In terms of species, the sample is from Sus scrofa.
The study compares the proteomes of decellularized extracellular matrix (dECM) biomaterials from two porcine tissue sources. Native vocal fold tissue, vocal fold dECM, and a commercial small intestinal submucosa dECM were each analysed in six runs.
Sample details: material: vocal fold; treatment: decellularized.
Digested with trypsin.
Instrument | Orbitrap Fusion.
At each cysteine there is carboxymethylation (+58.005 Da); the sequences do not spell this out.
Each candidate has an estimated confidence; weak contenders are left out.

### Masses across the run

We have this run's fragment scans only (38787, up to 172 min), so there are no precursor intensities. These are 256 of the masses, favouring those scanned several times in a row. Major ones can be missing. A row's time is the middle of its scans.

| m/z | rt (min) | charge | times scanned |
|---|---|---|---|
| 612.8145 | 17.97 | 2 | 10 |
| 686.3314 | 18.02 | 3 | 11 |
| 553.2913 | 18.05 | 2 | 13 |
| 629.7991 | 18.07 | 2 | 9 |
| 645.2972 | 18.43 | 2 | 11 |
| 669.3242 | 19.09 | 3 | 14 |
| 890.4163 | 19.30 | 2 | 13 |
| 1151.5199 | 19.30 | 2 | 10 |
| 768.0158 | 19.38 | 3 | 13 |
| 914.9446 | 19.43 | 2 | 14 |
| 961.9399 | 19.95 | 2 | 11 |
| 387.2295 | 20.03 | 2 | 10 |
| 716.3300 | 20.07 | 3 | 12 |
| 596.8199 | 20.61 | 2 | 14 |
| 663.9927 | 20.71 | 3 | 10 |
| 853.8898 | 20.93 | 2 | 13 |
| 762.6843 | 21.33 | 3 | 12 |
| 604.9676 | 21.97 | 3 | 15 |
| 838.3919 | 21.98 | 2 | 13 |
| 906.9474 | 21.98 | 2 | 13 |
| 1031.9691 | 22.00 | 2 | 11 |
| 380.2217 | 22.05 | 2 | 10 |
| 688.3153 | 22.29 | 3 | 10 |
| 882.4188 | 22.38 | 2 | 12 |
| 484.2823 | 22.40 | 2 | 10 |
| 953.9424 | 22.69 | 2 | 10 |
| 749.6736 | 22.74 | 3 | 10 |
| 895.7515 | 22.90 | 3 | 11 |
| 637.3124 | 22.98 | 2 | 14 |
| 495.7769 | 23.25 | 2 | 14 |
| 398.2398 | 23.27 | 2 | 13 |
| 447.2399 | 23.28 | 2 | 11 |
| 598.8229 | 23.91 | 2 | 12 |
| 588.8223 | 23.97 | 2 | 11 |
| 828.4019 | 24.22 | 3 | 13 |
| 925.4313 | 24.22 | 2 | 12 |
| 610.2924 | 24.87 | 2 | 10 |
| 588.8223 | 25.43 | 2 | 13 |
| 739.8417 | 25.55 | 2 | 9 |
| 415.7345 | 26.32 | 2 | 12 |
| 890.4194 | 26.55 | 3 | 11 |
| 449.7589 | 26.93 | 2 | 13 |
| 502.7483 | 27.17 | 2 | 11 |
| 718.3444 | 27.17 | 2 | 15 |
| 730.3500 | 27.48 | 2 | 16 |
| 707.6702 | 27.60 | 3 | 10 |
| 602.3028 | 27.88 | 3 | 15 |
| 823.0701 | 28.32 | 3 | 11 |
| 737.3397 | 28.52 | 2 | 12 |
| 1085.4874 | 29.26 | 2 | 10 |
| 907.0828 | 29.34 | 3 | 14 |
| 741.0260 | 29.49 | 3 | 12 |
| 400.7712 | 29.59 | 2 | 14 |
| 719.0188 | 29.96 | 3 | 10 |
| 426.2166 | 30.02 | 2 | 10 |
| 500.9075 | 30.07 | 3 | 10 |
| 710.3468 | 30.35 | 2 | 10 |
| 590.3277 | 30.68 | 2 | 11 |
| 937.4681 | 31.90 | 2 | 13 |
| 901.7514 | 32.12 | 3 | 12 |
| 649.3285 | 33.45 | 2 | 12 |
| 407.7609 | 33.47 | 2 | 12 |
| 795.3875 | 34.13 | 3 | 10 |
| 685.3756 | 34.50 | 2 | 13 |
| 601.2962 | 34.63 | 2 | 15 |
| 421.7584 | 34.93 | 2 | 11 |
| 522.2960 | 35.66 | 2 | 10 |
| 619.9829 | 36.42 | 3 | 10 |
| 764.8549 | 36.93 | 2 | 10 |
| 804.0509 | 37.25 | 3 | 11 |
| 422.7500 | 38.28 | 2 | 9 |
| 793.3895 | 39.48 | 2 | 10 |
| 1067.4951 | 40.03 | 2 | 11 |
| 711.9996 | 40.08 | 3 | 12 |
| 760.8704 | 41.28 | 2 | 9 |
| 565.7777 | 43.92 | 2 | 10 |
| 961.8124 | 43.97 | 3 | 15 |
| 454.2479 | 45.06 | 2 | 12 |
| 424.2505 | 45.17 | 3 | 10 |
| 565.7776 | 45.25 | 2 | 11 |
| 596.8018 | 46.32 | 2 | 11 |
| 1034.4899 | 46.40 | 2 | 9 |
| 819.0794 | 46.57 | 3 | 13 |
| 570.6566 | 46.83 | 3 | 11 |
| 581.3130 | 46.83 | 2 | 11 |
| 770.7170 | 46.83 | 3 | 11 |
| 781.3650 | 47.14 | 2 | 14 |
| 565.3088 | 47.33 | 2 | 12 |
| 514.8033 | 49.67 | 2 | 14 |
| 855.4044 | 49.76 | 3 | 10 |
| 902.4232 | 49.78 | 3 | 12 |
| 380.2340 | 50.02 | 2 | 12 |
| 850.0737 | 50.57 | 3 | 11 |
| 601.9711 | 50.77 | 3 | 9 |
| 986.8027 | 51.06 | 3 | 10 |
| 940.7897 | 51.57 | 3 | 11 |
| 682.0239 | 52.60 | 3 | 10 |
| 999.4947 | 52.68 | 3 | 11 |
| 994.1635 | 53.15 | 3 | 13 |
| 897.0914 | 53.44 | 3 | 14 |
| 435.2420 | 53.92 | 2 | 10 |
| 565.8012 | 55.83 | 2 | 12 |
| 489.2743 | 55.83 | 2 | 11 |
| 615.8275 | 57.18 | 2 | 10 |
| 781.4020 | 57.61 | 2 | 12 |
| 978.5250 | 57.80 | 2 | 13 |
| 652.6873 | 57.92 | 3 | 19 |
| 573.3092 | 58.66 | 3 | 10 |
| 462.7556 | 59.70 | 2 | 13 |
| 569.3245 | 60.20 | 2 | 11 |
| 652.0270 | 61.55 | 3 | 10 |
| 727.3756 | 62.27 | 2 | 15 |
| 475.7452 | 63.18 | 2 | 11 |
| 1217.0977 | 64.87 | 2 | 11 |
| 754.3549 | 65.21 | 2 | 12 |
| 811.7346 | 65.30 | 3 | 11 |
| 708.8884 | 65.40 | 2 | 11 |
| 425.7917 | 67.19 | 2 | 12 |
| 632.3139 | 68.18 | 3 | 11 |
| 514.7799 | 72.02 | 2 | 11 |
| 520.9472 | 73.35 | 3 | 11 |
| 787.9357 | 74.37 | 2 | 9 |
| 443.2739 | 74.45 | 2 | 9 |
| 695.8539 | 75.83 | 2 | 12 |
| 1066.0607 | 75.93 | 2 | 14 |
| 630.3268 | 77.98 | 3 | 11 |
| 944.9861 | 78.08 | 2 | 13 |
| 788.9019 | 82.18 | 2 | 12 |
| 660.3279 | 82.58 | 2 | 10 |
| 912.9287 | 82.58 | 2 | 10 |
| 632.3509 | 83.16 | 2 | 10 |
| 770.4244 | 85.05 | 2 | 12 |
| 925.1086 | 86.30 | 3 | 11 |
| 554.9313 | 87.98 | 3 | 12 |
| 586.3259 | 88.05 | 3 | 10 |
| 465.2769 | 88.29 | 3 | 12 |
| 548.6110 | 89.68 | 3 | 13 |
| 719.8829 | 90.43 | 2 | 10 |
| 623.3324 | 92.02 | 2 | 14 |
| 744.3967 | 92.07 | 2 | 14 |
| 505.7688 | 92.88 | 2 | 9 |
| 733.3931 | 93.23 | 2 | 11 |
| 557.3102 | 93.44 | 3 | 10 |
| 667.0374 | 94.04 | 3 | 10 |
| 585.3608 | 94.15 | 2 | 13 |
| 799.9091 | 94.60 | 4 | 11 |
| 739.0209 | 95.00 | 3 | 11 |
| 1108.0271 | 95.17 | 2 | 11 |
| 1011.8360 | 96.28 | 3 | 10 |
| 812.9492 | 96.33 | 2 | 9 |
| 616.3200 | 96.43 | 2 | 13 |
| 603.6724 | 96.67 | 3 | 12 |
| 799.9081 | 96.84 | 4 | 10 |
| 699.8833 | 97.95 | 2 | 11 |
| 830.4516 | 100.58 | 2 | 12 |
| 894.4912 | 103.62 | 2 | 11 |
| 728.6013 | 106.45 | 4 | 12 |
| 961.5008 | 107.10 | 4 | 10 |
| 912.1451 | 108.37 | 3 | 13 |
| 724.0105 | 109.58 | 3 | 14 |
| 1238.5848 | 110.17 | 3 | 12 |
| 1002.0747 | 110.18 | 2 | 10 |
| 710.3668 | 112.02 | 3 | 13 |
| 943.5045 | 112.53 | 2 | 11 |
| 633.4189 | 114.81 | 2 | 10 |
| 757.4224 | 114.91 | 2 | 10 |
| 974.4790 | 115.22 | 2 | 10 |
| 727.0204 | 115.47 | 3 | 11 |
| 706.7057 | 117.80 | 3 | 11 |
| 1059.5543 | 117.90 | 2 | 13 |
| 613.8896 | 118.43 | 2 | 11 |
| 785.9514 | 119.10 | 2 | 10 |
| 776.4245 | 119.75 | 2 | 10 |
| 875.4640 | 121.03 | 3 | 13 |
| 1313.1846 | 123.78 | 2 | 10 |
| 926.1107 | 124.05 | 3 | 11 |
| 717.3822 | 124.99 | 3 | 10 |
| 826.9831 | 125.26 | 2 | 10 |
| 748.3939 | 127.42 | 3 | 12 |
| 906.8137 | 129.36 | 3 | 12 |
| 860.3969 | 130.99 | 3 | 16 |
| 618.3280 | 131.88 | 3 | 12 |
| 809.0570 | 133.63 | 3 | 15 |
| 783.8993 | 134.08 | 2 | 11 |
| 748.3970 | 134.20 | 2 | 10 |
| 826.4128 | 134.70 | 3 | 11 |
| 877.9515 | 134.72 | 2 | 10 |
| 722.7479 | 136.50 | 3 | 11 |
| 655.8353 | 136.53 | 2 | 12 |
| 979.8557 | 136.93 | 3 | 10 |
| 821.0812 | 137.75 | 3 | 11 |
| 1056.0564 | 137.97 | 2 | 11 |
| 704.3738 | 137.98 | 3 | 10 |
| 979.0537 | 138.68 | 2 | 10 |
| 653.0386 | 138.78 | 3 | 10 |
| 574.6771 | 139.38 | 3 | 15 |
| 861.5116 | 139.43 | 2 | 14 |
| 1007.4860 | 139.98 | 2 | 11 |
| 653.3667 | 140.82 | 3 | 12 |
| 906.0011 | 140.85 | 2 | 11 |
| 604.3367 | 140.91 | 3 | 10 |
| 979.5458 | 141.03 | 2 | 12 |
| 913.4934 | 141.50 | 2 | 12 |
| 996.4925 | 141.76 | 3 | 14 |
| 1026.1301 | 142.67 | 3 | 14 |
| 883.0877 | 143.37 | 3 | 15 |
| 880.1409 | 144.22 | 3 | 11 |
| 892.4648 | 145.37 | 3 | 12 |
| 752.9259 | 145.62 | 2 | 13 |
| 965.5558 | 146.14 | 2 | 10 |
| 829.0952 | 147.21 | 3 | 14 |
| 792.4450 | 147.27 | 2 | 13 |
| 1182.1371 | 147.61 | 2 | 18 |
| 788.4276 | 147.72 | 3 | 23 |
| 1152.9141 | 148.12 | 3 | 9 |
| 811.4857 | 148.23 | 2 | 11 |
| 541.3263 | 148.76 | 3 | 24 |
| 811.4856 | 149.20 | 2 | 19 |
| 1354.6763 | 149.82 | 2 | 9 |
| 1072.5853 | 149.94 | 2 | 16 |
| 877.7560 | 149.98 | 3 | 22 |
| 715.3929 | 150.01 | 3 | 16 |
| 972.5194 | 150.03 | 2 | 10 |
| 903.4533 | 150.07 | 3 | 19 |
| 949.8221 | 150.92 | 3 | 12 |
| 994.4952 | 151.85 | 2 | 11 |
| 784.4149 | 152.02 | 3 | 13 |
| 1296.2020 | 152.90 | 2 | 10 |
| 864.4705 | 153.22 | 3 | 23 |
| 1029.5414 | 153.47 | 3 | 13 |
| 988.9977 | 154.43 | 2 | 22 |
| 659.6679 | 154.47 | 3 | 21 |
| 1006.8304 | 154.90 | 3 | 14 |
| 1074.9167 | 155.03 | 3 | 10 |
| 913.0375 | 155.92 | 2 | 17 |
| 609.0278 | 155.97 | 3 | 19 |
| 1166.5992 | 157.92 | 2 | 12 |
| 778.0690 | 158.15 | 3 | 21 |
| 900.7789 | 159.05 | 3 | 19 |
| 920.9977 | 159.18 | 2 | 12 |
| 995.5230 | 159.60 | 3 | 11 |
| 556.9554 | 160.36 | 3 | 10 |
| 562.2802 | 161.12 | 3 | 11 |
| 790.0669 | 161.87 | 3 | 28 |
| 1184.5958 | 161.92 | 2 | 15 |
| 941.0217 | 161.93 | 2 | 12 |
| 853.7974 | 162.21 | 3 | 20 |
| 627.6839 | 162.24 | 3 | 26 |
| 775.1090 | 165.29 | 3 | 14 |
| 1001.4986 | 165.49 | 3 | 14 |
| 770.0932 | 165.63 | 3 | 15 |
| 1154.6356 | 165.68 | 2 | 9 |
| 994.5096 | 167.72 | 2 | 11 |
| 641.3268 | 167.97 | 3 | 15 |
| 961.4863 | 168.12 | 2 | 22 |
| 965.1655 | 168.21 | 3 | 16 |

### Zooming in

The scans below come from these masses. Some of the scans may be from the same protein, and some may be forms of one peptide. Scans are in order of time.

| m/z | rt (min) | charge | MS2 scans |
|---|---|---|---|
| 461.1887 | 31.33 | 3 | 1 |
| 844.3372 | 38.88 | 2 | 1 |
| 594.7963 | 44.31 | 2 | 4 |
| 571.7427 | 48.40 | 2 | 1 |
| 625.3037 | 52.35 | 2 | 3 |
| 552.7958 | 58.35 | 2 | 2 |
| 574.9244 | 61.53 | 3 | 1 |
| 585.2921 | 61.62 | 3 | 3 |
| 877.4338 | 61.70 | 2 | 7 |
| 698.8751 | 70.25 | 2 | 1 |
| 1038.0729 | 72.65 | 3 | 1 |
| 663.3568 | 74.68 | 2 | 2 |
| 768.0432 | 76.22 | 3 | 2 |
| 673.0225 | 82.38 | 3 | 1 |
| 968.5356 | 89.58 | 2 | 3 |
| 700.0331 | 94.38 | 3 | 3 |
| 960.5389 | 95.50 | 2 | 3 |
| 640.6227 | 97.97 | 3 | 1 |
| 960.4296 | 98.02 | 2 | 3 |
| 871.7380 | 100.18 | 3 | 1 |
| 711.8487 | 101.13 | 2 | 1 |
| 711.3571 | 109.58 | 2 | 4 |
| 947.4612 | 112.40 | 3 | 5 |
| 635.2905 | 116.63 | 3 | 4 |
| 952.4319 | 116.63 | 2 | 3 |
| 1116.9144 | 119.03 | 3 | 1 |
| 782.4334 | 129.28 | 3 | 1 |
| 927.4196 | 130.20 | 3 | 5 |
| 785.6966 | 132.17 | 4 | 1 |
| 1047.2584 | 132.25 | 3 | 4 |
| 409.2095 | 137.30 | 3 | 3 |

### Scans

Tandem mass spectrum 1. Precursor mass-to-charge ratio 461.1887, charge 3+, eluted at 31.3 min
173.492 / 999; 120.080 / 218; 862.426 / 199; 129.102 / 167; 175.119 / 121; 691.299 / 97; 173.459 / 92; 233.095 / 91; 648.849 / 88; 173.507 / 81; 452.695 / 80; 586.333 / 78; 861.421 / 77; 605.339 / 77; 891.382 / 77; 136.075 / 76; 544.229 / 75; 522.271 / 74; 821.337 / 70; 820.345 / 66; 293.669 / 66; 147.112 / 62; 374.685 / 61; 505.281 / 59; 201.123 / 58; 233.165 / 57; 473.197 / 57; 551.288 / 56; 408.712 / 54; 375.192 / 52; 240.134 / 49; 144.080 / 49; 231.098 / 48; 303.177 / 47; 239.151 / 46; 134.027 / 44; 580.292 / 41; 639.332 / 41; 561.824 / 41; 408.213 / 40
Putative peptide: VCTEAEFACHR [99%]
From: Basement membrane-specific heparan sulfate proteoglycan core protein (A0A481BCW8)
Ions assigned:
120.080: imm. F
175.119: y1
233.095: a2
473.197: y3
544.229: y4
691.299: y5
820.345: y6
891.382: y7

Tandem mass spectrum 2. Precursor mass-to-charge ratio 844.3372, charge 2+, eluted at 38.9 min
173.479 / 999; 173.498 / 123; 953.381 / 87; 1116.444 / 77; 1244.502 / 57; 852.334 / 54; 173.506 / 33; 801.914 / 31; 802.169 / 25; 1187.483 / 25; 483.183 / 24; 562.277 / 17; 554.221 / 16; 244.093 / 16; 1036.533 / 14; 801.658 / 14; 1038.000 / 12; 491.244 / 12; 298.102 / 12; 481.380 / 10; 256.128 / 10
Putative peptide: EADQGAYTCEAMNAR [99%]
From: Basement membrane-specific heparan sulfate proteoglycan core protein (A0A481BCW8)
Ions assigned:
298.102: b3-H2O
483.183: b5-H2O
491.244: y4
554.221: b6-H2O
562.277: y5
852.334: y7
953.381: y8
1116.444: y9
1187.483: y10
1244.502: y11

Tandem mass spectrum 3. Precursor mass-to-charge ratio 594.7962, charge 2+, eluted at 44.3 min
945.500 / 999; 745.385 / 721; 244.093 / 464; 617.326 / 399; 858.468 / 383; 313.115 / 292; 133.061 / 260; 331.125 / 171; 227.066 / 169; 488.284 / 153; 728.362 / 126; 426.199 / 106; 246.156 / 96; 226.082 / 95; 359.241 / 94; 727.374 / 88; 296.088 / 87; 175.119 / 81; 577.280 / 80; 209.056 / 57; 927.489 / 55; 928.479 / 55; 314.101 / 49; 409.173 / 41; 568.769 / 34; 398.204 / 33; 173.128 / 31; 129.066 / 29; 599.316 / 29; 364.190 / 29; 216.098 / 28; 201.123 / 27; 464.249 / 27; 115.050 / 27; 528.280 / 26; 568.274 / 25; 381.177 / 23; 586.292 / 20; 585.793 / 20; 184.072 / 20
Putative peptide: DQSLQEELAR [99%]
From: F-actin cross-linking protein (ACTN2, F1RHL9)
Ions assigned:
173.128: internal-SL-CO
175.119: y1
201.123: internal-SL
216.098: a2
226.082: b2-H2O
227.066: b2-NH3
244.093: b2
246.156: y2
313.115: b3-H2O
314.101: b3-NH3
331.125: b3
359.241: y3
364.190: y6-H2O^2
426.199: b4-H2O
464.249: y8-H2O^2
488.284: y4
528.280: y9-H2O^2
585.793: precursor-H2O^2
586.292: precursor-H2O^2 13C
599.316: y5-H2O
617.326: y5
727.374: y6-H2O
728.362: y6-NH3
745.385: y6
858.468: y7
927.489: y8-H2O
928.479: y8-NH3
945.500: y8

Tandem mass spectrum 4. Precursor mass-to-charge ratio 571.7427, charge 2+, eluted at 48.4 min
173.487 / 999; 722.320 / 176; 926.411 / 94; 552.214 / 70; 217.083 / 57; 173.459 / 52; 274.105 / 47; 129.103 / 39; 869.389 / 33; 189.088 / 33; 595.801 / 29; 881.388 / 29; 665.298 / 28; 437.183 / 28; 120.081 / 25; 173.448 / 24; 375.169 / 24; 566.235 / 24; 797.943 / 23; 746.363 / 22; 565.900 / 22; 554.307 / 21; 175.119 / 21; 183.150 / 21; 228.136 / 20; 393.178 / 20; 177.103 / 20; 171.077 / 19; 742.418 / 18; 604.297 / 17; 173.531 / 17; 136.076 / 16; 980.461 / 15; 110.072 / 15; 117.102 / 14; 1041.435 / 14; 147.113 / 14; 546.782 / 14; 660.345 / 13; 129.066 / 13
Putative peptide: TDGFGIDTCR [99%]
From: Calpain small subunit 1 (CAPNS1, P04574)
Ions assigned:
120.081: imm. F
175.119: y1
189.088: a2
217.083: b2
274.105: b3
437.183: y3
552.214: y4
665.298: y5
722.320: y6
869.389: y7
926.411: y8
1041.435: y9

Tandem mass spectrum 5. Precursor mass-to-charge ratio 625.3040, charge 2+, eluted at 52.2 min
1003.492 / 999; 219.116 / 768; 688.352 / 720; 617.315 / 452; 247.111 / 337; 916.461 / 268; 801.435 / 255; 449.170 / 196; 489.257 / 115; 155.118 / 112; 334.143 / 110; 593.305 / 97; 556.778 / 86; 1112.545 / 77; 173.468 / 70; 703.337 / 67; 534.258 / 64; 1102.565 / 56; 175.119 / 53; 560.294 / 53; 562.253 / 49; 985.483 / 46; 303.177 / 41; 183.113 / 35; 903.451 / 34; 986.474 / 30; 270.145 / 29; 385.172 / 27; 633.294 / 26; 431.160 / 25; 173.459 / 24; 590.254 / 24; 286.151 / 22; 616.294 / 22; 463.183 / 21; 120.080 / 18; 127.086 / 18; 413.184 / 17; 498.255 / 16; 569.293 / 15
Putative peptide: M(ox)VSDIAGAWQR [99%]
From: F-actin cross-linking protein (ACTN2, F1RHL9)
Ions assigned:
175.119: y1
183.113: b2-CH4SO
219.116: a2
247.111: b2
270.145: b3-CH4SO
286.151: y2-NH3
303.177: y2
334.143: b3
385.172: b4-CH4SO
431.160: b4-H2O
449.170: b4
489.257: y3
498.255: b5-CH4SO
534.258: a5
560.294: y4
562.253: b5
569.293: b6-CH4SO
593.305: precursor-CH4SO^2
616.294: precursor-H2O^2
617.315: y5
633.294: b6
688.352: y6
801.435: y7
916.461: y8
985.483: y9-H2O
986.474: y9-NH3
1003.492: y9
1102.565: y10

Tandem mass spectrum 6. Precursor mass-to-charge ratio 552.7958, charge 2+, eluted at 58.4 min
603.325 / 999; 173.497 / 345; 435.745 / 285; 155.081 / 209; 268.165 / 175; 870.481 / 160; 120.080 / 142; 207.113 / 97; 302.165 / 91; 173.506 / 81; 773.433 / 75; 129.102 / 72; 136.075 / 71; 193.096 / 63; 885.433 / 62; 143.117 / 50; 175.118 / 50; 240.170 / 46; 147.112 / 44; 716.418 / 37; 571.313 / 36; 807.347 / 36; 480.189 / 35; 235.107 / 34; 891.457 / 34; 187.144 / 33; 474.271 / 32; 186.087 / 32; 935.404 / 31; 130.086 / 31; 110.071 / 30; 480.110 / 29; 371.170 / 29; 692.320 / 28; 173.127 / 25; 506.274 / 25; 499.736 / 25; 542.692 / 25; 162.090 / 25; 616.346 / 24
Putative peptide: FSPGIPAYPR [99%]
From: Coenzyme Q10A (COQ10A, A0A8D1P408)
Ions assigned:
120.080: imm. F
136.075: imm. Y
155.081: internal-PG
175.118: y1
207.113: a2
235.107: b2
268.165: internal-PGI
302.165: y5^2
371.170: b4-H2O
435.745: y8^2
506.274: y4
603.325: y5
773.433: y7
870.481: y8

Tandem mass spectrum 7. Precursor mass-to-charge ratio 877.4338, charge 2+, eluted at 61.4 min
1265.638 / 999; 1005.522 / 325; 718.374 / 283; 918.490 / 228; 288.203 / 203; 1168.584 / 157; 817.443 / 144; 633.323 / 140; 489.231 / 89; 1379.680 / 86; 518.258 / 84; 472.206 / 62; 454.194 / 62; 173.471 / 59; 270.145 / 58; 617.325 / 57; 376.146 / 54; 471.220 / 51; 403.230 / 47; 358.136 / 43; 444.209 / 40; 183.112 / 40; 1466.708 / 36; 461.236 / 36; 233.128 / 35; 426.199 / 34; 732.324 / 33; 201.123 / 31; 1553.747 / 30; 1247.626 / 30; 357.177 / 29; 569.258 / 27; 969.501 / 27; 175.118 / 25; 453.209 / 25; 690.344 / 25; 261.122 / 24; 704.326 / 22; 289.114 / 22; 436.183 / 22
Putative peptide: ISSSNPYSTVTVDDIR [99%]
From: F-actin cross-linking protein (ACTN2, F1RHL9)
Ions assigned:
175.118: y1
183.112: b2-H2O
201.123: b2
233.128: internal-PY-CO
261.122: internal-PY
270.145: b3-H2O
288.203: y2
289.114: internal-SSN
357.177: b4-H2O
376.146: internal-SSSN
403.230: y3
461.236: a5
471.220: b5-H2O
472.206: b5-NH3
489.231: b5
518.258: y4
569.258: b6-NH3
617.325: y5
633.323: y11^2
690.344: y12^2
718.374: y6
732.324: b7-NH3
817.443: y7
918.490: y8
1005.522: y9
1168.584: y10
1247.626: y11-H2O
1265.638: y11
1379.680: y12
1466.708: y13
1553.747: y14

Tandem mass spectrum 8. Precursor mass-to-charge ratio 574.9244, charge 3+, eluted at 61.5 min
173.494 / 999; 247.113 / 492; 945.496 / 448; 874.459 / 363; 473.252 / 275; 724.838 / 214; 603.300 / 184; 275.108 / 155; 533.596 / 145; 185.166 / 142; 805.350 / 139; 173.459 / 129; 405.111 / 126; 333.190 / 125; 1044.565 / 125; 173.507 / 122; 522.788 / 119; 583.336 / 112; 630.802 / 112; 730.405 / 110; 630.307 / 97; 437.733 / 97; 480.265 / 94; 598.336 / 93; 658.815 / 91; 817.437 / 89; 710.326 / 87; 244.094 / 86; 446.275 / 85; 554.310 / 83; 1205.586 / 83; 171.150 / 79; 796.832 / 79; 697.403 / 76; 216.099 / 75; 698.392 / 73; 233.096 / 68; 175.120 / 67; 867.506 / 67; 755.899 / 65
Putative peptide: LCNECVAGSFHLSAR [99%]
From: Basement membrane-specific heparan sulfate proteoglycan core protein (A0A481BCW8)
Ions assigned:
175.120: y1
216.099: internal-AGS
244.094: internal-NE
247.113: a2
275.108: b2
333.190: y3
405.111: internal-CNE
437.733: y8^2
446.275: y4
473.252: y9^2
522.788: y10^2
583.336: y5
603.300: y11^2
658.815: y12-H2O^2
724.838: y13^2
730.405: y6
796.832: y14-NH3^2
805.350: y14^2
817.437: y7
874.459: y8
945.496: y9
1044.565: y10
1205.586: y11

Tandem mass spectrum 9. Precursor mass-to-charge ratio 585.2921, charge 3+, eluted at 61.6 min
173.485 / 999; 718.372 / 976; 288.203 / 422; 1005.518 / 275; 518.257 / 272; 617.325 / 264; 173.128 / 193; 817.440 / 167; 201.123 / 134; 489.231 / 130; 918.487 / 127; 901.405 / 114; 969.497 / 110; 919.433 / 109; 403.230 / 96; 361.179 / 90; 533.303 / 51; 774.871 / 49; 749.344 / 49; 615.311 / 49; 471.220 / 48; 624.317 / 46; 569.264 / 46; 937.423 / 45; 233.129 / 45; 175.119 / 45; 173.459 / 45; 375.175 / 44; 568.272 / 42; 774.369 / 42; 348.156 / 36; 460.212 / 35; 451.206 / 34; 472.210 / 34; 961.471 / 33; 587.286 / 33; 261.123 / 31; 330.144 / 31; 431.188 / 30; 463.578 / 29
Same neutral mass as scan 7, in a different charge state and at about the same time. Shared peaks include scan 7's y2, y3, y4, y5, y6, y7, y8 and y9.
Putative peptide: ISSSNPYSTVTVDDIR [99%]
From: F-actin cross-linking protein (ACTN2, F1RHL9)
Ions assigned:
173.128: a2
175.119: y1
201.123: b2
233.129: internal-PY-CO
261.123: internal-PY
288.203: y2
330.144: internal-PYS-H2O
348.156: internal-PYS
403.230: y3
471.220: b5-H2O
489.231: b5
518.257: y4
568.272: b6-H2O
617.325: y5
624.317: y11-H2O^2
718.372: y6
749.344: b7
817.440: y7
918.487: y8
937.423: b9
1005.518: y9

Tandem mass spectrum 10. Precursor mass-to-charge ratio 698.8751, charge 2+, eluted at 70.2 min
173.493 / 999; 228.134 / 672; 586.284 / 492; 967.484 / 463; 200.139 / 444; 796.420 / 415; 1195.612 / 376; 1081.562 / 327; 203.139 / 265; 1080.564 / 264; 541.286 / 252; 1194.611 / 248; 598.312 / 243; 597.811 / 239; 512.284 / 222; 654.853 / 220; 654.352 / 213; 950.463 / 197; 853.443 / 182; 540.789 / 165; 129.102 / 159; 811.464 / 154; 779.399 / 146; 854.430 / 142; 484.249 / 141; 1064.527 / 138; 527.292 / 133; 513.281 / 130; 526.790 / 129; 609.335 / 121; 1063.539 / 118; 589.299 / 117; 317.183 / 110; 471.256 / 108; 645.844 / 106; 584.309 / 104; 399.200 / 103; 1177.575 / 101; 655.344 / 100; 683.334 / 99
Putative peptide: LNKDDPIGNINLA [99%]
From: F-actin cross-linking protein (ACTN2, F1RHL9)
Ions assigned:
200.139: a2
203.139: y2
228.134: b2
317.183: y3
399.200: internal-GNIN
471.256: b4
484.249: b9^2
540.789: b10^2
584.309: y6-NH3
586.284: b5
589.299: b11-NH3^2
597.811: b11^2
598.312: b11^2 13C
609.335: internal-PIGNIN
645.844: b12-NH3^2
654.352: b12^2
654.853: b12^2 13C
655.344: a6
683.334: b6
779.399: b7-NH3
796.420: b7
811.464: y8
853.443: b8
950.463: b9-NH3
967.484: b9
1063.539: b10-NH3
1080.564: b10
1081.562: b10 13C
1177.575: b11-NH3
1194.611: b11

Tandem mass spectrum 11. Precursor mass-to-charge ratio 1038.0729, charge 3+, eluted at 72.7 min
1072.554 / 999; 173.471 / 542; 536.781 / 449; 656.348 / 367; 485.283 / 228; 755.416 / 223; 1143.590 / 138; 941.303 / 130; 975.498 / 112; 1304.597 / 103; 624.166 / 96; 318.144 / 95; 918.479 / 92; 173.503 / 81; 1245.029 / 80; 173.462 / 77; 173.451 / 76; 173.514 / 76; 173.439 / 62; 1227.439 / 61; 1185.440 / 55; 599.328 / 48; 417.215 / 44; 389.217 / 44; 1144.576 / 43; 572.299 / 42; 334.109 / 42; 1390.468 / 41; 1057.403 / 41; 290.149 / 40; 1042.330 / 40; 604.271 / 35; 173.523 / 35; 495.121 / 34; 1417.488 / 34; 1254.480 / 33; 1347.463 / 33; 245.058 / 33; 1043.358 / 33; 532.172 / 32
Putative peptide: CTACEPGYTGQYCEQCAPGYVGNPNVR [99%]
From: Basement membrane-specific heparan sulfate proteoglycan core protein (A0A481BCW8)
Ions assigned:
245.058: b2-H2O
318.144: internal-PGY
334.109: b3
417.215: internal-PGYV
485.283: y4
495.121: b4
536.781: y10^2
572.299: y11^2
599.328: y5
604.271: internal-PGYTGQ
624.166: b5
656.348: y6
755.416: y7
918.479: y8
941.303: b8
975.498: y9
1072.554: y10
1143.590: y11
1227.439: b11
1245.029: y22^2
1304.597: y12

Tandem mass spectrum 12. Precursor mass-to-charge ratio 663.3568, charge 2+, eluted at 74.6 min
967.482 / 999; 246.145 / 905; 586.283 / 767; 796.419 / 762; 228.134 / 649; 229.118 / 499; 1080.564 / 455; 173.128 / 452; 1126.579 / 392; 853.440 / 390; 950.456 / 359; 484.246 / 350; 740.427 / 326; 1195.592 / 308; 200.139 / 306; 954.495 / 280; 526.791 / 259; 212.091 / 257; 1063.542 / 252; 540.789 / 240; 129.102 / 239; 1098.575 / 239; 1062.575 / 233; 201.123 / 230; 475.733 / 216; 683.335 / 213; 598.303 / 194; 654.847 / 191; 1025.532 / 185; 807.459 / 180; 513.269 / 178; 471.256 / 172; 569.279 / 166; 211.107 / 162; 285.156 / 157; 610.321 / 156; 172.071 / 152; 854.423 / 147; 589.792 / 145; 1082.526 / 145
Relative to scan 10, the neutral mass is about 71.04 Da lighter. Recurring here: that scan's b5, b6, b7, b8, b9, b9^2, b10 and b10^2. Moved by the same mass: that scan's y3 to 246.145 (y2 here), y8 to 740.427 (y7 here).
Putative peptide: LNKDDPIGNINL [99%]
From: F-actin cross-linking protein (ACTN2, F1RHL9)
Ions assigned:
172.071: internal-GN
200.139: a2
211.107: b2-NH3
228.134: b2
229.118: y2-NH3
246.145: y2
285.156: internal-IGN
471.256: b4
475.733: b9-NH3^2
484.246: b9^2
513.269: y5-NH3
540.789: b10^2
586.283: b5
598.303: y11-NH3^2
654.847: precursor-NH3^2
683.335: b6
740.427: y7
796.419: b7
853.440: b8
950.456: b9-NH3
967.482: b9
1063.542: b10-NH3
1080.564: b10
1098.575: y10
1195.592: y11-NH3

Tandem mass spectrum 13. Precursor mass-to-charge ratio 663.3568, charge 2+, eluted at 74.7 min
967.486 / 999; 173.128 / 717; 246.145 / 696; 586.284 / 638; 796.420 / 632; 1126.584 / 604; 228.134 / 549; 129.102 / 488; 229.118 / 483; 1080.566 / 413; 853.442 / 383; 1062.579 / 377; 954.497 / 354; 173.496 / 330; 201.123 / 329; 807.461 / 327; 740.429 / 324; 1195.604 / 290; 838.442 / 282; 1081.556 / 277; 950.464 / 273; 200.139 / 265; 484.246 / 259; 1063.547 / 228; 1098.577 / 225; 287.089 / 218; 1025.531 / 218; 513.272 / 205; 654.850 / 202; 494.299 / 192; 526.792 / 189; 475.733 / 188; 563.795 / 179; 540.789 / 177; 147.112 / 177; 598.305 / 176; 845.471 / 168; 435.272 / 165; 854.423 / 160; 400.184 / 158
The same precursor as scan 12 and at about the same time. The peaks in common include scan 12's b8, b9, b9^2, b10, b10^2, y2, y7 and y10.
Putative peptide: LNKDDPIGNINL [99%]
From: F-actin cross-linking protein (ACTN2, F1RHL9)
Ions assigned:
200.139: a2
228.134: b2
229.118: y2-NH3
246.145: y2
475.733: b9-NH3^2
484.246: b9^2
513.272: y5-NH3
540.789: b10^2
586.284: b5
598.305: y11-NH3^2
654.850: precursor-NH3^2
740.429: y7
796.420: b7
853.442: b8
950.464: b9-NH3
967.486: b9
1063.547: b10-NH3
1080.566: b10
1081.556: y10-NH3
1098.577: y10
1195.604: y11-NH3

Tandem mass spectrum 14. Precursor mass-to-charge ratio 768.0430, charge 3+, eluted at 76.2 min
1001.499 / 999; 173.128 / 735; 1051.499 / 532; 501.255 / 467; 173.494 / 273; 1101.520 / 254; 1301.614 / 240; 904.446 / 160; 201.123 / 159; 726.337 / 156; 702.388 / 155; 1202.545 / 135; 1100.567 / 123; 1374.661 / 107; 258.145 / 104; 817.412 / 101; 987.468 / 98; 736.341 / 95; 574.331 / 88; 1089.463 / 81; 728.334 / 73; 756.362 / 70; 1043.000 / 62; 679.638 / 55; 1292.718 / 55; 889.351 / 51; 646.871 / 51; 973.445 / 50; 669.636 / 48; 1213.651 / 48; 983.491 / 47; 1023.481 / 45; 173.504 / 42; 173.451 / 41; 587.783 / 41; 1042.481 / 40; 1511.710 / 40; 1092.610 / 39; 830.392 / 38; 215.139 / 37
Putative peptide: SIGASVEFHCIVPSDQGTQLR [99%]
From: Basement membrane-specific heparan sulfate proteoglycan core protein (A0A481BCW8)
Ions assigned:
173.128: a2
201.123: b2
258.145: b3
501.255: y9^2
574.331: y5
702.388: y6
756.362: y13^2
817.412: y7
904.446: y8
983.491: y9-H2O
987.468: y17^2
1001.499: y9
1042.481: y19-H2O^2
1043.000: y19-NH3^2
1051.499: y19^2
1089.463: b10
1100.567: y10
1202.545: b11
1213.651: y11
1301.614: b12
1374.661: y12
1511.710: y13

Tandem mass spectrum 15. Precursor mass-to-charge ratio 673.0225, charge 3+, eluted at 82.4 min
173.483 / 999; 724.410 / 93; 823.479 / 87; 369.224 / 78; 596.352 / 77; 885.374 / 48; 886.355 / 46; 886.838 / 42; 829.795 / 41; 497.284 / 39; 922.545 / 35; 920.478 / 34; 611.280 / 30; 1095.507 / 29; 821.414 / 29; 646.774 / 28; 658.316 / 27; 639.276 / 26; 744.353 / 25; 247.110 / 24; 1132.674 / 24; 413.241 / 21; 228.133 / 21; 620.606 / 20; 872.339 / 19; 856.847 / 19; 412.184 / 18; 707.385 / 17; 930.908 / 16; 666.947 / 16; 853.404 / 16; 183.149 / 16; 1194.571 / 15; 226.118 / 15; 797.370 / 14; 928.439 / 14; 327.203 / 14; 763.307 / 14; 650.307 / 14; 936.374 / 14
Putative peptide: CLPQADQAPLVVQVQPPR [90%]
From: Basement membrane-specific heparan sulfate proteoglycan core protein (A0A481BCW8)
Ions assigned:
247.110: a2
327.203: internal-VVQ
369.224: y3
412.184: internal-PQAD
497.284: y4
596.352: y5
611.280: internal-PQADQA
707.385: y6-NH3
724.410: y6
823.479: y7
885.374: b8
922.545: y8
1095.507: b10
1132.674: y10
1194.571: b11

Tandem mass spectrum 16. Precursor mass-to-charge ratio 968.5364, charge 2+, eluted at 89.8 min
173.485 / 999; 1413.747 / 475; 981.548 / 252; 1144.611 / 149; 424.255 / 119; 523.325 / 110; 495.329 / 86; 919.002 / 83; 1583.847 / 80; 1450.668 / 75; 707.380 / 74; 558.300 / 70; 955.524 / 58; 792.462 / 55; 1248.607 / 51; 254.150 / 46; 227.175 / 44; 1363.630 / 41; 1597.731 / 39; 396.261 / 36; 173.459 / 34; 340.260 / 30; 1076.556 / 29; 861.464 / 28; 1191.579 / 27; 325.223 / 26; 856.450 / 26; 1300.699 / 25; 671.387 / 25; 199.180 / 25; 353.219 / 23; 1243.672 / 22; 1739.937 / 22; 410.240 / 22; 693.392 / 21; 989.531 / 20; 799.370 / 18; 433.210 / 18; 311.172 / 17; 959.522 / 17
Putative peptide: VPGVGLP(ox)GVYPGGVLPGTGAR [90%]
From: Elastin (A0A480N1Y7)
Ions assigned:
254.150: b3
311.172: internal-PGVG
325.223: a4
353.219: b4
410.240: b5
424.255: internal-PGVGL
433.210: internal-P(ox)GVY
495.329: a6
523.325: b6
558.300: y6
671.387: y7
693.392: b8
707.380: y15^2
792.462: b9
861.464: y19-H2O^2
919.002: y20^2
955.524: b10
959.522: precursor-H2O^2
981.548: y11
1144.611: y12
1243.672: y13
1300.699: y14
1413.747: y15
1583.847: y17
1739.937: y19

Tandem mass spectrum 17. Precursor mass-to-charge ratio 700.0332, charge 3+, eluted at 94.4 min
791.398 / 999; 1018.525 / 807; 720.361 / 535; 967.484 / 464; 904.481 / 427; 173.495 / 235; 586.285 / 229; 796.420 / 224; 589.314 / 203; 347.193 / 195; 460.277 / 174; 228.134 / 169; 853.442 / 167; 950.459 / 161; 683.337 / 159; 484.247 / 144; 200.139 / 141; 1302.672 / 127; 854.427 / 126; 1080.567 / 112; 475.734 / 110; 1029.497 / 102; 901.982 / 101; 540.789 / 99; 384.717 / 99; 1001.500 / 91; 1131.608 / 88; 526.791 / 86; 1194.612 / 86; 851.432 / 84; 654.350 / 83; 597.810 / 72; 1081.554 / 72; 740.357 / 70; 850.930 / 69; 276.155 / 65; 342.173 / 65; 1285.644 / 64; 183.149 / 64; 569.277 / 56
Against scan 10, this peptide measures about 701.34 Da heavier. The peaks in common include that scan's b8, b9, b9^2, b10, b10^2, b11, b11^2 and b12^2. Moved by the same mass: that scan's y2 to 904.481 (y8 here), y3 to 1018.525 (y9 here).
Putative peptide: LNKDDPIGNINLAMEIAEK [99%]
From: F-actin cross-linking protein (ACTN2, F1RHL9)
Ions assigned:
200.139: a2
228.134: b2
276.155: y2
342.173: b6^2
347.193: y3
460.277: y4
475.734: b9-NH3^2
484.247: b9^2
540.789: b10^2
586.285: b5
589.314: y5
597.810: b11^2
654.350: b12^2
683.337: b6
720.361: y6
791.398: y7
796.420: b7
853.442: b8
904.481: y8
950.459: b9-NH3
967.484: b9
1001.500: y9-NH3
1018.525: y9
1080.567: b10
1131.608: y10
1194.612: b11
1285.644: y12-NH3
1302.672: y12

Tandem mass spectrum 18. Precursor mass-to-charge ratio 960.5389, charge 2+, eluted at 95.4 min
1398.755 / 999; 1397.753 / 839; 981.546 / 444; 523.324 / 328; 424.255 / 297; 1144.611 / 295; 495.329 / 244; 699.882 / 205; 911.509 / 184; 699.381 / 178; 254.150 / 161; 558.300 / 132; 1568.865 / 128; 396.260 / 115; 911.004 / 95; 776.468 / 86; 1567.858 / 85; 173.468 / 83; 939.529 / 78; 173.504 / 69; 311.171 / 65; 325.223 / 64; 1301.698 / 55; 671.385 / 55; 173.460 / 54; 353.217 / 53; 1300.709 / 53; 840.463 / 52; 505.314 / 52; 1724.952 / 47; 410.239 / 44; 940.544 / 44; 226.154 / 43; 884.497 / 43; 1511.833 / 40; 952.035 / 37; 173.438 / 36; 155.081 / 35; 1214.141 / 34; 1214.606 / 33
Relative to scan 16, this peptide measures about 15.99 Da lighter. The peaks in common include scan 16's b4, b5, b6, y6, y7, y11, y12 and y14. Moved by the same mass, divided by the ion's charge: that scan's b9 to 776.468, b10 to 939.529, y15 to 1397.753, y15^2 to 699.381, y17 to 1567.858.
Putative peptide: VPGVGLPGVYPGGVLPGTGAR [99%]
From: Elastin (A0A480N1Y7)
Ions assigned:
155.081: internal-PG
226.154: a3
254.150: b3
311.171: internal-PGVG
325.223: a4
353.217: b4
410.239: b5
424.255: internal-PGVGL
495.329: a6
505.314: b6-H2O
523.324: b6
558.300: y6
671.385: y7
699.381: y15^2
699.882: y15^2 13C
776.468: b9
884.497: y10
911.004: y20^2
911.509: y20^2 13C
939.529: b10
981.546: y11
1144.611: y12
1300.709: y14
1397.753: y15
1398.755: y15 13C
1567.858: y17
1568.865: y17 13C

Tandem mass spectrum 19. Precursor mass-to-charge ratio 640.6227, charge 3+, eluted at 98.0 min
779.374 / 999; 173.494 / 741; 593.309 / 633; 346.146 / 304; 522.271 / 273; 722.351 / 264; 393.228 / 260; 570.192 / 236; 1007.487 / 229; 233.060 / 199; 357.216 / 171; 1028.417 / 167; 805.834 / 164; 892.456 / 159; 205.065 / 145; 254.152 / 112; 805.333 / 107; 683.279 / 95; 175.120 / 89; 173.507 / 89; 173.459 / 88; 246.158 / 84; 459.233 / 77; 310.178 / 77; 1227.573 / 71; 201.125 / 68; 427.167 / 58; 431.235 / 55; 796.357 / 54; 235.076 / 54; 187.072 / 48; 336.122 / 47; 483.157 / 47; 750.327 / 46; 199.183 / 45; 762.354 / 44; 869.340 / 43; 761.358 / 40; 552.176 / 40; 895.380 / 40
Putative peptide: ACLISM(ox)GYDLGEAEFAR [99%]
From: F-actin cross-linking protein (ACTN2, F1RHL9)
Ions assigned:
175.120: y1
187.072: internal-GE
201.125: internal-IS
205.065: a2
233.060: b2
235.076: internal-SM(ox)
246.158: y2
336.122: internal-GYD
346.146: b3
393.228: y3
431.235: a4
459.233: b4
483.157: internal-M(ox)GYD
522.271: y4
593.309: y5
722.351: y6
750.327: b7
761.358: y7-H2O
762.354: y7-NH3
779.374: y7
892.456: y8
895.380: b8-H2O
1007.487: y9
1028.417: b9
1227.573: y11

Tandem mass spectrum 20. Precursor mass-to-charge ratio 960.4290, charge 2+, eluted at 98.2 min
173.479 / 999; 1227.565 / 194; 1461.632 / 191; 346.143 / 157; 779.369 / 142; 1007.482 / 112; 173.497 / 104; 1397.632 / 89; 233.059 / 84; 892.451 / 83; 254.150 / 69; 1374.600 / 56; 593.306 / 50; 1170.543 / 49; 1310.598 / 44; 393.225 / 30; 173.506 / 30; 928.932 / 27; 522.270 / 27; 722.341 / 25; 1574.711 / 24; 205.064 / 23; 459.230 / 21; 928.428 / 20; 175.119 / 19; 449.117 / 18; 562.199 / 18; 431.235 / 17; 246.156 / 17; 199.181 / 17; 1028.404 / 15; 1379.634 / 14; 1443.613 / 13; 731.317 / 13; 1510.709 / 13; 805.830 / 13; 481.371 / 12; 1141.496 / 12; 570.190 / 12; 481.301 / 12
The same neutral mass as scan 19, at another charge and at about the same time. Recurring here: that scan's y3, y4, y5, y6, y7, y8, y9 and y11.
Putative peptide: ACLISM(ox)GYDLGEAEFAR [99%]
From: F-actin cross-linking protein (ACTN2, F1RHL9)
Ions assigned:
175.119: y1
205.064: a2
233.059: b2
246.156: y2
346.143: b3
393.225: y3
431.235: a4
459.230: b4
522.270: y4
593.306: y5
722.341: y6
731.317: y13^2
779.369: y7
892.451: y8
928.428: precursor-CH4SO^2
928.932: precursor-CH4SO^2 13C
1007.482: y9
1028.404: b9
1141.496: b10
1170.543: y10
1227.565: y11
1310.598: y12-CH4SO
1374.600: y12
1397.632: y13-CH4SO
1443.613: y13-H2O
1461.632: y13
1510.709: y14-CH4SO
1574.711: y14

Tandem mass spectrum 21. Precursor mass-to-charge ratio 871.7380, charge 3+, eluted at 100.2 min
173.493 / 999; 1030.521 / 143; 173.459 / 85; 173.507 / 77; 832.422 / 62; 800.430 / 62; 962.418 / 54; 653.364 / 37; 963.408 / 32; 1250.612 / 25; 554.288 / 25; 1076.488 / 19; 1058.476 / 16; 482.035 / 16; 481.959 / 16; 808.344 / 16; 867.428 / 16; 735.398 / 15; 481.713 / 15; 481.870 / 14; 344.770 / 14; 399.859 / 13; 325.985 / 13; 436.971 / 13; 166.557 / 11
Putative peptide: VPAGSAAVFPCM(ox)ASGYPTPDISWSK [90%]
From: Basement membrane-specific heparan sulfate proteoglycan core protein (A0A481BCW8)
Ions assigned:
554.288: b7
653.364: b8
800.430: b9
832.422: y7
1030.521: y9
1250.612: y11

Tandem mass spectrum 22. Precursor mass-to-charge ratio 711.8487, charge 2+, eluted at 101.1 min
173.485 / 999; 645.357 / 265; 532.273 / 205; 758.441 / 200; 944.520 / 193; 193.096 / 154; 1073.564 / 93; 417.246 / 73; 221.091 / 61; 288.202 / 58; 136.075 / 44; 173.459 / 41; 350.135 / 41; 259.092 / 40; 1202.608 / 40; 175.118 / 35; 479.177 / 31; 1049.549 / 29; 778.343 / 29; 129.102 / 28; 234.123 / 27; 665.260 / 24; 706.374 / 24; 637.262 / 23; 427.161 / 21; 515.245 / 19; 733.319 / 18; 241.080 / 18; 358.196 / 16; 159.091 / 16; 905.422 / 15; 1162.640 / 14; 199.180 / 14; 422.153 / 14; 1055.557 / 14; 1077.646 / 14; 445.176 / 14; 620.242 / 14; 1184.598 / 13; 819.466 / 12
Putative peptide: GYEEWLLN(deam)EIR [99%]
From: F-actin cross-linking protein (ACTN2, F1RHL9)
Ions assigned:
136.075: imm. Y
159.091: imm. W
175.118: y1
193.096: a2
221.091: b2
241.080: internal-EE-H2O
259.092: internal-EE
288.202: y2
350.135: b3
417.246: y3
422.153: internal-YEE
479.177: b4
515.245: y4-NH3
532.273: y4
637.262: a5
645.357: y5
665.260: b5
758.441: y6
778.343: b6
944.520: y7
1055.557: y8-H2O
1073.564: y8
1184.598: y9-H2O
1202.608: y9

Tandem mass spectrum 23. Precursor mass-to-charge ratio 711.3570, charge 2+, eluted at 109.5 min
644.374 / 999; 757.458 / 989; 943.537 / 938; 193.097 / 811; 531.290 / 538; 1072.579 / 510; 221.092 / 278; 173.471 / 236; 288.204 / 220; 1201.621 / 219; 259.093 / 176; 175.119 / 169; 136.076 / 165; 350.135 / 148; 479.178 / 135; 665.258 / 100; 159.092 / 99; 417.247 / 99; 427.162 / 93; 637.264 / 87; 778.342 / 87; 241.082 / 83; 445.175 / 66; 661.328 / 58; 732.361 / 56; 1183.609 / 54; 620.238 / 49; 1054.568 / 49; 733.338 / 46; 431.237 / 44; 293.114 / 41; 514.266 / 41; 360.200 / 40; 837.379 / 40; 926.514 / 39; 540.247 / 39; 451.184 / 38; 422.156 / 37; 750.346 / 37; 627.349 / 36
Compared with scan 22, this peptide measures about 0.98 Da lighter. The peaks in common include that scan's b2, b3, b4, b5, b6, y1, y2 and y3. Shifted by that mass: that scan's y4 to 531.290, y5 to 644.374, y6 to 757.458, y7 to 943.537, y8 to 1072.579.
Putative peptide: GYEEWLLNEIR [99%]
From: F-actin cross-linking protein (ACTN2, F1RHL9)
Ions assigned:
136.076: imm. Y
159.092: imm. W
175.119: y1
193.097: a2
221.092: b2
241.082: internal-EE-H2O
259.093: internal-EE
288.204: y2
293.114: internal-YE
350.135: b3
417.247: y3
422.156: internal-YEE
427.162: internal-EEW-H2O
445.175: internal-EEW
451.184: a4
479.178: b4
514.266: y4-NH3
531.290: y4
627.349: y5-NH3
637.264: a5
644.374: y5
665.258: b5
750.346: a6
757.458: y6
778.342: b6
926.514: y7-NH3
943.537: y7
1054.568: y8-H2O
1072.579: y8
1183.609: y9-H2O
1201.621: y9

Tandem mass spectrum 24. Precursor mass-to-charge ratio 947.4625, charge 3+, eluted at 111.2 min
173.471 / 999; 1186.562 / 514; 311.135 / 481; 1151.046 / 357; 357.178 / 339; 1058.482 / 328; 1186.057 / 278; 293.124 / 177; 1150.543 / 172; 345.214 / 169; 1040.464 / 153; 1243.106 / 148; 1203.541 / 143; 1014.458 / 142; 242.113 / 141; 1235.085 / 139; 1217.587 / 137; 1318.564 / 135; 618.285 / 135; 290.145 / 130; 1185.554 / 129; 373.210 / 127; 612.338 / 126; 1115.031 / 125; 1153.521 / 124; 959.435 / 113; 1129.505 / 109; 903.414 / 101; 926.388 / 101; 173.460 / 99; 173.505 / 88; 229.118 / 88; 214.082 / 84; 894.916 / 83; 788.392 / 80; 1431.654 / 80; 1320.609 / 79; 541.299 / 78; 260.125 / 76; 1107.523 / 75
Putative peptide: VEQIAAIAQELNELDYHDAVNVN(deam)DR [80%] / VEQIAAIAQELNELDYHDAVN(deam)VNDR [15%]
Positional isomers that this scan does not fully resolve.
From: F-actin cross-linking protein (ACTN2, F1RHL9)
Ions assigned (first sequence):
229.118: b2
290.145: y2
357.178: b3
541.299: b5
612.338: b6
618.285: y5
788.392: y7
903.414: y8
1014.458: y17-NH3^2
1040.464: y9
1058.482: y18^2
1115.031: y19^2
1150.543: y20^2
1151.046: y20^2 13C
1186.057: y21^2
1186.562: y21^2 13C
1203.541: y10
1318.564: y11
1431.654: y12

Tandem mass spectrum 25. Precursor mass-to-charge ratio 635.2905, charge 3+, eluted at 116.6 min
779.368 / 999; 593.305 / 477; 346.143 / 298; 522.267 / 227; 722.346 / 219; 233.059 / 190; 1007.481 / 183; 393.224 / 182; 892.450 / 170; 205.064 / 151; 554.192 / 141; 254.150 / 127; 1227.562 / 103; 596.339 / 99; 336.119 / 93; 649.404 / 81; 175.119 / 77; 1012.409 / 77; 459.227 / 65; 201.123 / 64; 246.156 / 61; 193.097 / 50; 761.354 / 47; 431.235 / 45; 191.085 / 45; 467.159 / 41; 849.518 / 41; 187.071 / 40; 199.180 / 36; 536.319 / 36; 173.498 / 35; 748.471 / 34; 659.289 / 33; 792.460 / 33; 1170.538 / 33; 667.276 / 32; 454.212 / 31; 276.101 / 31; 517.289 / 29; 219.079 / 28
Compared with scan 20, this peptide measures about 15.99 Da lighter. Shared peaks include that scan's y4, y5, y6, y7, y8, y9, y10 and y11. Shifted by that mass: scan 20's b9 to 1012.409.
Putative peptide: ACLISMGYDLGEAEFAR [99%]
From: F-actin cross-linking protein (ACTN2, F1RHL9)
Ions assigned:
175.119: y1
187.071: internal-GE
191.085: internal-SM-CO
201.123: internal-IS
205.064: a2
219.079: internal-SM
233.059: b2
246.156: y2
276.101: internal-SMG
336.119: internal-GYD
346.143: b3
393.224: y3
431.235: a4
459.227: b4
467.159: internal-MGYD
522.267: y4
593.305: y5
659.289: b6-H2O
722.346: y6
761.354: y7-H2O
779.368: y7
892.450: y8
1007.481: y9
1012.409: b9
1170.538: y10
1227.562: y11

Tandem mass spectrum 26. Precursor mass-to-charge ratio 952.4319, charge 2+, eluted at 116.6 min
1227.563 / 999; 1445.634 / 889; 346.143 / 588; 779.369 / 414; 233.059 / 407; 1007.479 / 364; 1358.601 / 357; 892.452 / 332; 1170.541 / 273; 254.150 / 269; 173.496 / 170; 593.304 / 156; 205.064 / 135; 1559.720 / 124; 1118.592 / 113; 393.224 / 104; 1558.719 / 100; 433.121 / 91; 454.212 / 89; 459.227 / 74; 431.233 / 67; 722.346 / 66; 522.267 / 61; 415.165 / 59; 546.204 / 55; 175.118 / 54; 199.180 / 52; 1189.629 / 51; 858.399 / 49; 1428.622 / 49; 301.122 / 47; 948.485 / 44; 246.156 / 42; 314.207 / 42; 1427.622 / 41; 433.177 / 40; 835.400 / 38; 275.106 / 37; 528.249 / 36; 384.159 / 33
Same neutral mass as scan 25, in a different charge state and at about the same time. Shared peaks include scan 25's y4, y5, y6, y7, y8, y9, y10 and y11.
Putative peptide: ACLISMGYDLGEAEFAR [99%]
From: F-actin cross-linking protein (ACTN2, F1RHL9)
Ions assigned:
175.118: y1
205.064: a2
233.059: b2
246.156: y2
275.106: internal-CL
314.207: internal-LIS
346.143: b3
393.224: y3
431.233: a4
459.227: b4
522.267: y4
528.249: b5-H2O
593.304: y5
722.346: y6
779.369: y7
892.452: y8
1007.479: y9
1170.541: y10
1227.563: y11
1358.601: y12
1427.622: y13-H2O
1428.622: y13-H2O 13C
1445.634: y13
1558.719: y14
1559.720: y14 13C
Probably co-isolated: TPLASWSDPTEETGPVAGILDTETLEK [z=3] - y7 835.400, b8 858.399, y8 948.485, y10 1118.592, y11 1189.629

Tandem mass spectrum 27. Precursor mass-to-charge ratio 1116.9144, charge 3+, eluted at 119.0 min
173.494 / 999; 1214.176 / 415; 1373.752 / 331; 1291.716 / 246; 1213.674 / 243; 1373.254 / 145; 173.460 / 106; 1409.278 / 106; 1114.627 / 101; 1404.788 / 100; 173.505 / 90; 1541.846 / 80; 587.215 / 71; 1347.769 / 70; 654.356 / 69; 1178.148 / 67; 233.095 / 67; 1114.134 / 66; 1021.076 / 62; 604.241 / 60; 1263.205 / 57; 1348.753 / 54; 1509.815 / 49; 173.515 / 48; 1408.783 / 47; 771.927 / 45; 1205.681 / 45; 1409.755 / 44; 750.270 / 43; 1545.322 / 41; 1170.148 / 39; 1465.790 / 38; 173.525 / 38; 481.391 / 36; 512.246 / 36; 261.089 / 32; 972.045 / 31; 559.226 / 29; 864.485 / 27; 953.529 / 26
Putative peptide: CVASNAYGVAQSVVTLSVHGPPTVSVLPEGPVR [99%]
From: Basement membrane-specific heparan sulfate proteoglycan core protein (A0A481BCW8)
Ions assigned:
233.095: a2
261.089: b2
587.215: b6-NH3
604.241: b6
654.356: y6
750.270: b7-NH3
864.485: y17^2
953.529: y9
1021.076: y20^2
1114.134: y22^2
1114.627: y22^2 13C
1178.148: y23^2
1213.674: y24^2
1214.176: y24^2 13C
1263.205: y25^2
1291.716: y26^2
1347.769: y13
1373.254: y27^2
1373.752: y27^2 13C
1404.788: y14
1408.783: y28^2
1409.278: y28^2 13C
1465.790: y29^2
1541.846: y15

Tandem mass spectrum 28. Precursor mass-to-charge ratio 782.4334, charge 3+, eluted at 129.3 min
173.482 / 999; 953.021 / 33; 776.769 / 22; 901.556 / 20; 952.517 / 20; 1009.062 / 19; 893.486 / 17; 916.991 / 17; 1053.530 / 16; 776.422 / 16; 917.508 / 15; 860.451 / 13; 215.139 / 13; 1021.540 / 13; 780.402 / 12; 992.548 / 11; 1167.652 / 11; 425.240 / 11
Putative peptide: QSILAIQNEVEKVIQSYNIR [90%]
From: F-actin cross-linking protein (ACTN2, F1RHL9)
Ions assigned:
425.240: b4-NH3
776.422: precursor-H2O^3
776.769: precursor-NH3^3
780.402: y6
860.451: y14^2
893.486: y7
916.991: y15^2
952.517: y16^2
953.021: y16^2 13C
992.548: y8
1009.062: y17^2

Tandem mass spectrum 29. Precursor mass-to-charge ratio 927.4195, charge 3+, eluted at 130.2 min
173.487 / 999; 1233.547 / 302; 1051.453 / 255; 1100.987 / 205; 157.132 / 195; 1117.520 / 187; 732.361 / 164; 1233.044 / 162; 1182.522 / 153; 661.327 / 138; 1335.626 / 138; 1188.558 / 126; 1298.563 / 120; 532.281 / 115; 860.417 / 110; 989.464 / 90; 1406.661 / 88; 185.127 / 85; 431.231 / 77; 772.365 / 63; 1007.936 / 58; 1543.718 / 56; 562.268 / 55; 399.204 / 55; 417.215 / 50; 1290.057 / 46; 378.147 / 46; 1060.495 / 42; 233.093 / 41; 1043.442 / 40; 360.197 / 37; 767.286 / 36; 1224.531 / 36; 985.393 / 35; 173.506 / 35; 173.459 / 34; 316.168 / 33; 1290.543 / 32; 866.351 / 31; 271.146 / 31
Putative peptide: AIMTYVSCFYHAFAGAEQAETAANR [99%]
From: F-actin cross-linking protein (ACTN2, F1RHL9)
Ions assigned:
157.132: a2
185.127: b2
233.093: internal-MT
316.168: b3
360.197: y3
399.204: b4-H2O
417.215: b4
431.231: y4
532.281: y5
562.268: b5-H2O
661.327: y6
732.361: y7
772.365: y15^2
860.417: y8
989.464: y9
1007.936: y18^2
1051.453: y19^2
1060.495: y10
1100.987: y20^2
1117.520: y11
1182.522: y21^2
1188.558: y12
1224.531: y22-NH3^2
1233.044: y22^2
1233.547: y22^2 13C
1290.057: y23-NH3^2
1298.563: y23^2
1335.626: y13
1406.661: y14
1543.718: y15

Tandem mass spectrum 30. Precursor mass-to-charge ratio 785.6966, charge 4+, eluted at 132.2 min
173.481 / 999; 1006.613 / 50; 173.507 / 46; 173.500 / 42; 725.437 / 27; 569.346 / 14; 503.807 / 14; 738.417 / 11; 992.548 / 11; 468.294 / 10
Putative peptide: IVGGSVPLEASVLVTIEPADSVPALGVTPPVR [60%]
From: Basement membrane-specific heparan sulfate proteoglycan core protein (A0A481BCW8), if the peptide is right
Ions assigned:
468.294: y4
503.807: y10^2
569.346: y5
725.437: y7
738.417: y15^2
992.548: b11-H2O
1006.613: y10

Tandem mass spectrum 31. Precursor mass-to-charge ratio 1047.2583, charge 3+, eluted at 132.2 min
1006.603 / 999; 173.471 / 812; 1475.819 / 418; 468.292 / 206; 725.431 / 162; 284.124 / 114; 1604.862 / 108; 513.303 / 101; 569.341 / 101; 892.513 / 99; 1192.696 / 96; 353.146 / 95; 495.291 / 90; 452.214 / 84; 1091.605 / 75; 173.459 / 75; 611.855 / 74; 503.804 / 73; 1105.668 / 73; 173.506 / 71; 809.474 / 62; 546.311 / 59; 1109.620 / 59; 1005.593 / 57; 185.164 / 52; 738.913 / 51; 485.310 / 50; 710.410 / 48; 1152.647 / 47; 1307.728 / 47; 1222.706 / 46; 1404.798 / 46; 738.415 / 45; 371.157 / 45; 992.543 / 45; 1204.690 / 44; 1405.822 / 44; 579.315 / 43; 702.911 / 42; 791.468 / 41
Putative peptide: IVGGSVPLEASVLVTIEPADSVPALGVTPPVR [90%]
From: Basement membrane-specific heparan sulfate proteoglycan core protein (A0A481BCW8)
Ions assigned:
185.164: a2
284.124: internal-PAD
371.157: internal-PADS
468.292: y4
485.310: a6
495.291: b6-H2O
503.804: y10^2
513.303: b6
569.341: y5
725.431: y7
738.415: y15^2
738.913: y15^2 13C
992.543: b11-H2O
1006.603: y10
1091.605: b12-H2O
1105.668: y11
1109.620: b12
1192.696: y12
1204.690: b13-H2O
1222.706: b13
1307.728: y13
1404.798: b15-H2O
1475.819: y15
1604.862: y16

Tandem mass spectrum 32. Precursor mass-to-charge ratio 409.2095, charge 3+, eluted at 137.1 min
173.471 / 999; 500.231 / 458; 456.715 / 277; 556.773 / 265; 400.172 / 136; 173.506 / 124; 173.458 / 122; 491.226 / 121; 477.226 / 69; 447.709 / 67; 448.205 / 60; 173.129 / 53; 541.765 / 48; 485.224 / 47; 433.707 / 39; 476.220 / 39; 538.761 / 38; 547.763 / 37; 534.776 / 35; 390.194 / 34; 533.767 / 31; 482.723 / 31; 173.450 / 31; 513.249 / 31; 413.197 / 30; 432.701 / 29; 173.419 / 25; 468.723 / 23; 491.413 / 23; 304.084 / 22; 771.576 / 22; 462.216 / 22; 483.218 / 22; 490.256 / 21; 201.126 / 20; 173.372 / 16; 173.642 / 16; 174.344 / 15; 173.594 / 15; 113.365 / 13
Putative peptide: unassigned

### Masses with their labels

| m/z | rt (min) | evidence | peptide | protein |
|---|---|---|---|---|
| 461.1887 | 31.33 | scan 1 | VCTEAEFACHR | Basement membrane-specific heparan sulfate proteoglycan core protein (A0A481BCW8) |
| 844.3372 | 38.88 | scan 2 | EADQGAYTCEAMNAR | Basement membrane-specific heparan sulfate proteoglycan core protein (A0A481BCW8) |
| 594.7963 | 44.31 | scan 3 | DQSLQEELAR | ACTN2 |
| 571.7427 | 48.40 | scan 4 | TDGFGIDTCR | CAPNS1 |
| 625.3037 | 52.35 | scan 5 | M(ox)VSDIAGAWQR | ACTN2 |
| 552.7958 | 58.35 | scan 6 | FSPGIPAYPR | COQ10A |
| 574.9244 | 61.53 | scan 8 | LCNECVAGSFHLSAR | Basement membrane-specific heparan sulfate proteoglycan core protein (A0A481BCW8) |
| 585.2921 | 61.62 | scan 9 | ISSSNPYSTVTVDDIR | ACTN2 |
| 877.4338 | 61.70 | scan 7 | ISSSNPYSTVTVDDIR | ACTN2 |
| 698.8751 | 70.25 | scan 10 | LNKDDPIGNINLA | ACTN2 |
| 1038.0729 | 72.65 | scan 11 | CTACEPGYTGQYCEQCAPGYVGNPNVR | Basement membrane-specific heparan sulfate proteoglycan core protein (A0A481BCW8) |
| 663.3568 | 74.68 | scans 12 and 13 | LNKDDPIGNINL | ACTN2 |
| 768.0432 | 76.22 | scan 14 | SIGASVEFHCIVPSDQGTQLR | Basement membrane-specific heparan sulfate proteoglycan core protein (A0A481BCW8) |
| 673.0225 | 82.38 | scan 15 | CLPQADQAPLVVQVQPPR | Basement membrane-specific heparan sulfate proteoglycan core protein (A0A481BCW8) |
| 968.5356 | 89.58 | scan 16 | VPGVGLP(ox)GVYPGGVLPGTGAR | Elastin (A0A480N1Y7) |
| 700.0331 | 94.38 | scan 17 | LNKDDPIGNINLAMEIAEK | ACTN2 |
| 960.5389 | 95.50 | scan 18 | VPGVGLPGVYPGGVLPGTGAR | Elastin (A0A480N1Y7) |
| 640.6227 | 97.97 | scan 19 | ACLISM(ox)GYDLGEAEFAR | ACTN2 |
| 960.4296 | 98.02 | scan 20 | ACLISM(ox)GYDLGEAEFAR | ACTN2 |
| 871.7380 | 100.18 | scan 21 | VPAGSAAVFPCM(ox)ASGYPTPDISWSK | Basement membrane-specific heparan sulfate proteoglycan core protein (A0A481BCW8) |
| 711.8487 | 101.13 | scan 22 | GYEEWLLN(deam)EIR | ACTN2 |
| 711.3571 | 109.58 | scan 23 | GYEEWLLNEIR | ACTN2 |
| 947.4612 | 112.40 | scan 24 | VEQIAAIAQELNELDYHDAVNVN(deam)DR (site uncertain) | ACTN2 |
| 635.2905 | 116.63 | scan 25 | ACLISMGYDLGEAEFAR | ACTN2 |
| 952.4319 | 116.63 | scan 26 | ACLISMGYDLGEAEFAR | ACTN2 |
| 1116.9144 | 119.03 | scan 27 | CVASNAYGVAQSVVTLSVHGPPTVSVLPEGPVR | Basement membrane-specific heparan sulfate proteoglycan core protein (A0A481BCW8) |
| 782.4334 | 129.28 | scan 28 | QSILAIQNEVEKVIQSYNIR | ACTN2 |
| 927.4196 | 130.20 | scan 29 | AIMTYVSCFYHAFAGAEQAETAANR | ACTN2 |
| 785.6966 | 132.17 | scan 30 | IVGGSVPLEASVLVTIEPADSVPALGVTPPVR (uncertain) | Basement membrane-specific heparan sulfate proteoglycan core protein (A0A481BCW8), if the peptide is right |
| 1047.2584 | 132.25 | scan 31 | IVGGSVPLEASVLVTIEPADSVPALGVTPPVR | Basement membrane-specific heparan sulfate proteoglycan core protein (A0A481BCW8) |
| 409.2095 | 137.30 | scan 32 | unknown | - |

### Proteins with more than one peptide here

- Scans 1, 2, 8, 11, 14, 15, 21, 27 and 31: 9 peptides of Basement membrane-specific heparan sulfate proteoglycan core protein (A0A481BCW8). These scans cover residues 198-208, 474-488, 905-919, 1642-1668, 1672-1689, 2422-2453, 3104-3136, 3424-3444 and 3598-3622 of its 4403 residues. Scan 30 may belong here too.
- Scans 3, 5, 7, 9, 10, 12, 13, 17, 19, 20, 22, 23, 24, 25, 26, 28 and 29: 11 peptides of F-actin cross-linking protein (ACTN2, F1RHL9). These scans cover residues 203-221, 244-268, 367-377, 384-394, 458-482, 573-608, 622-631 and 780-796 of its 894 residues.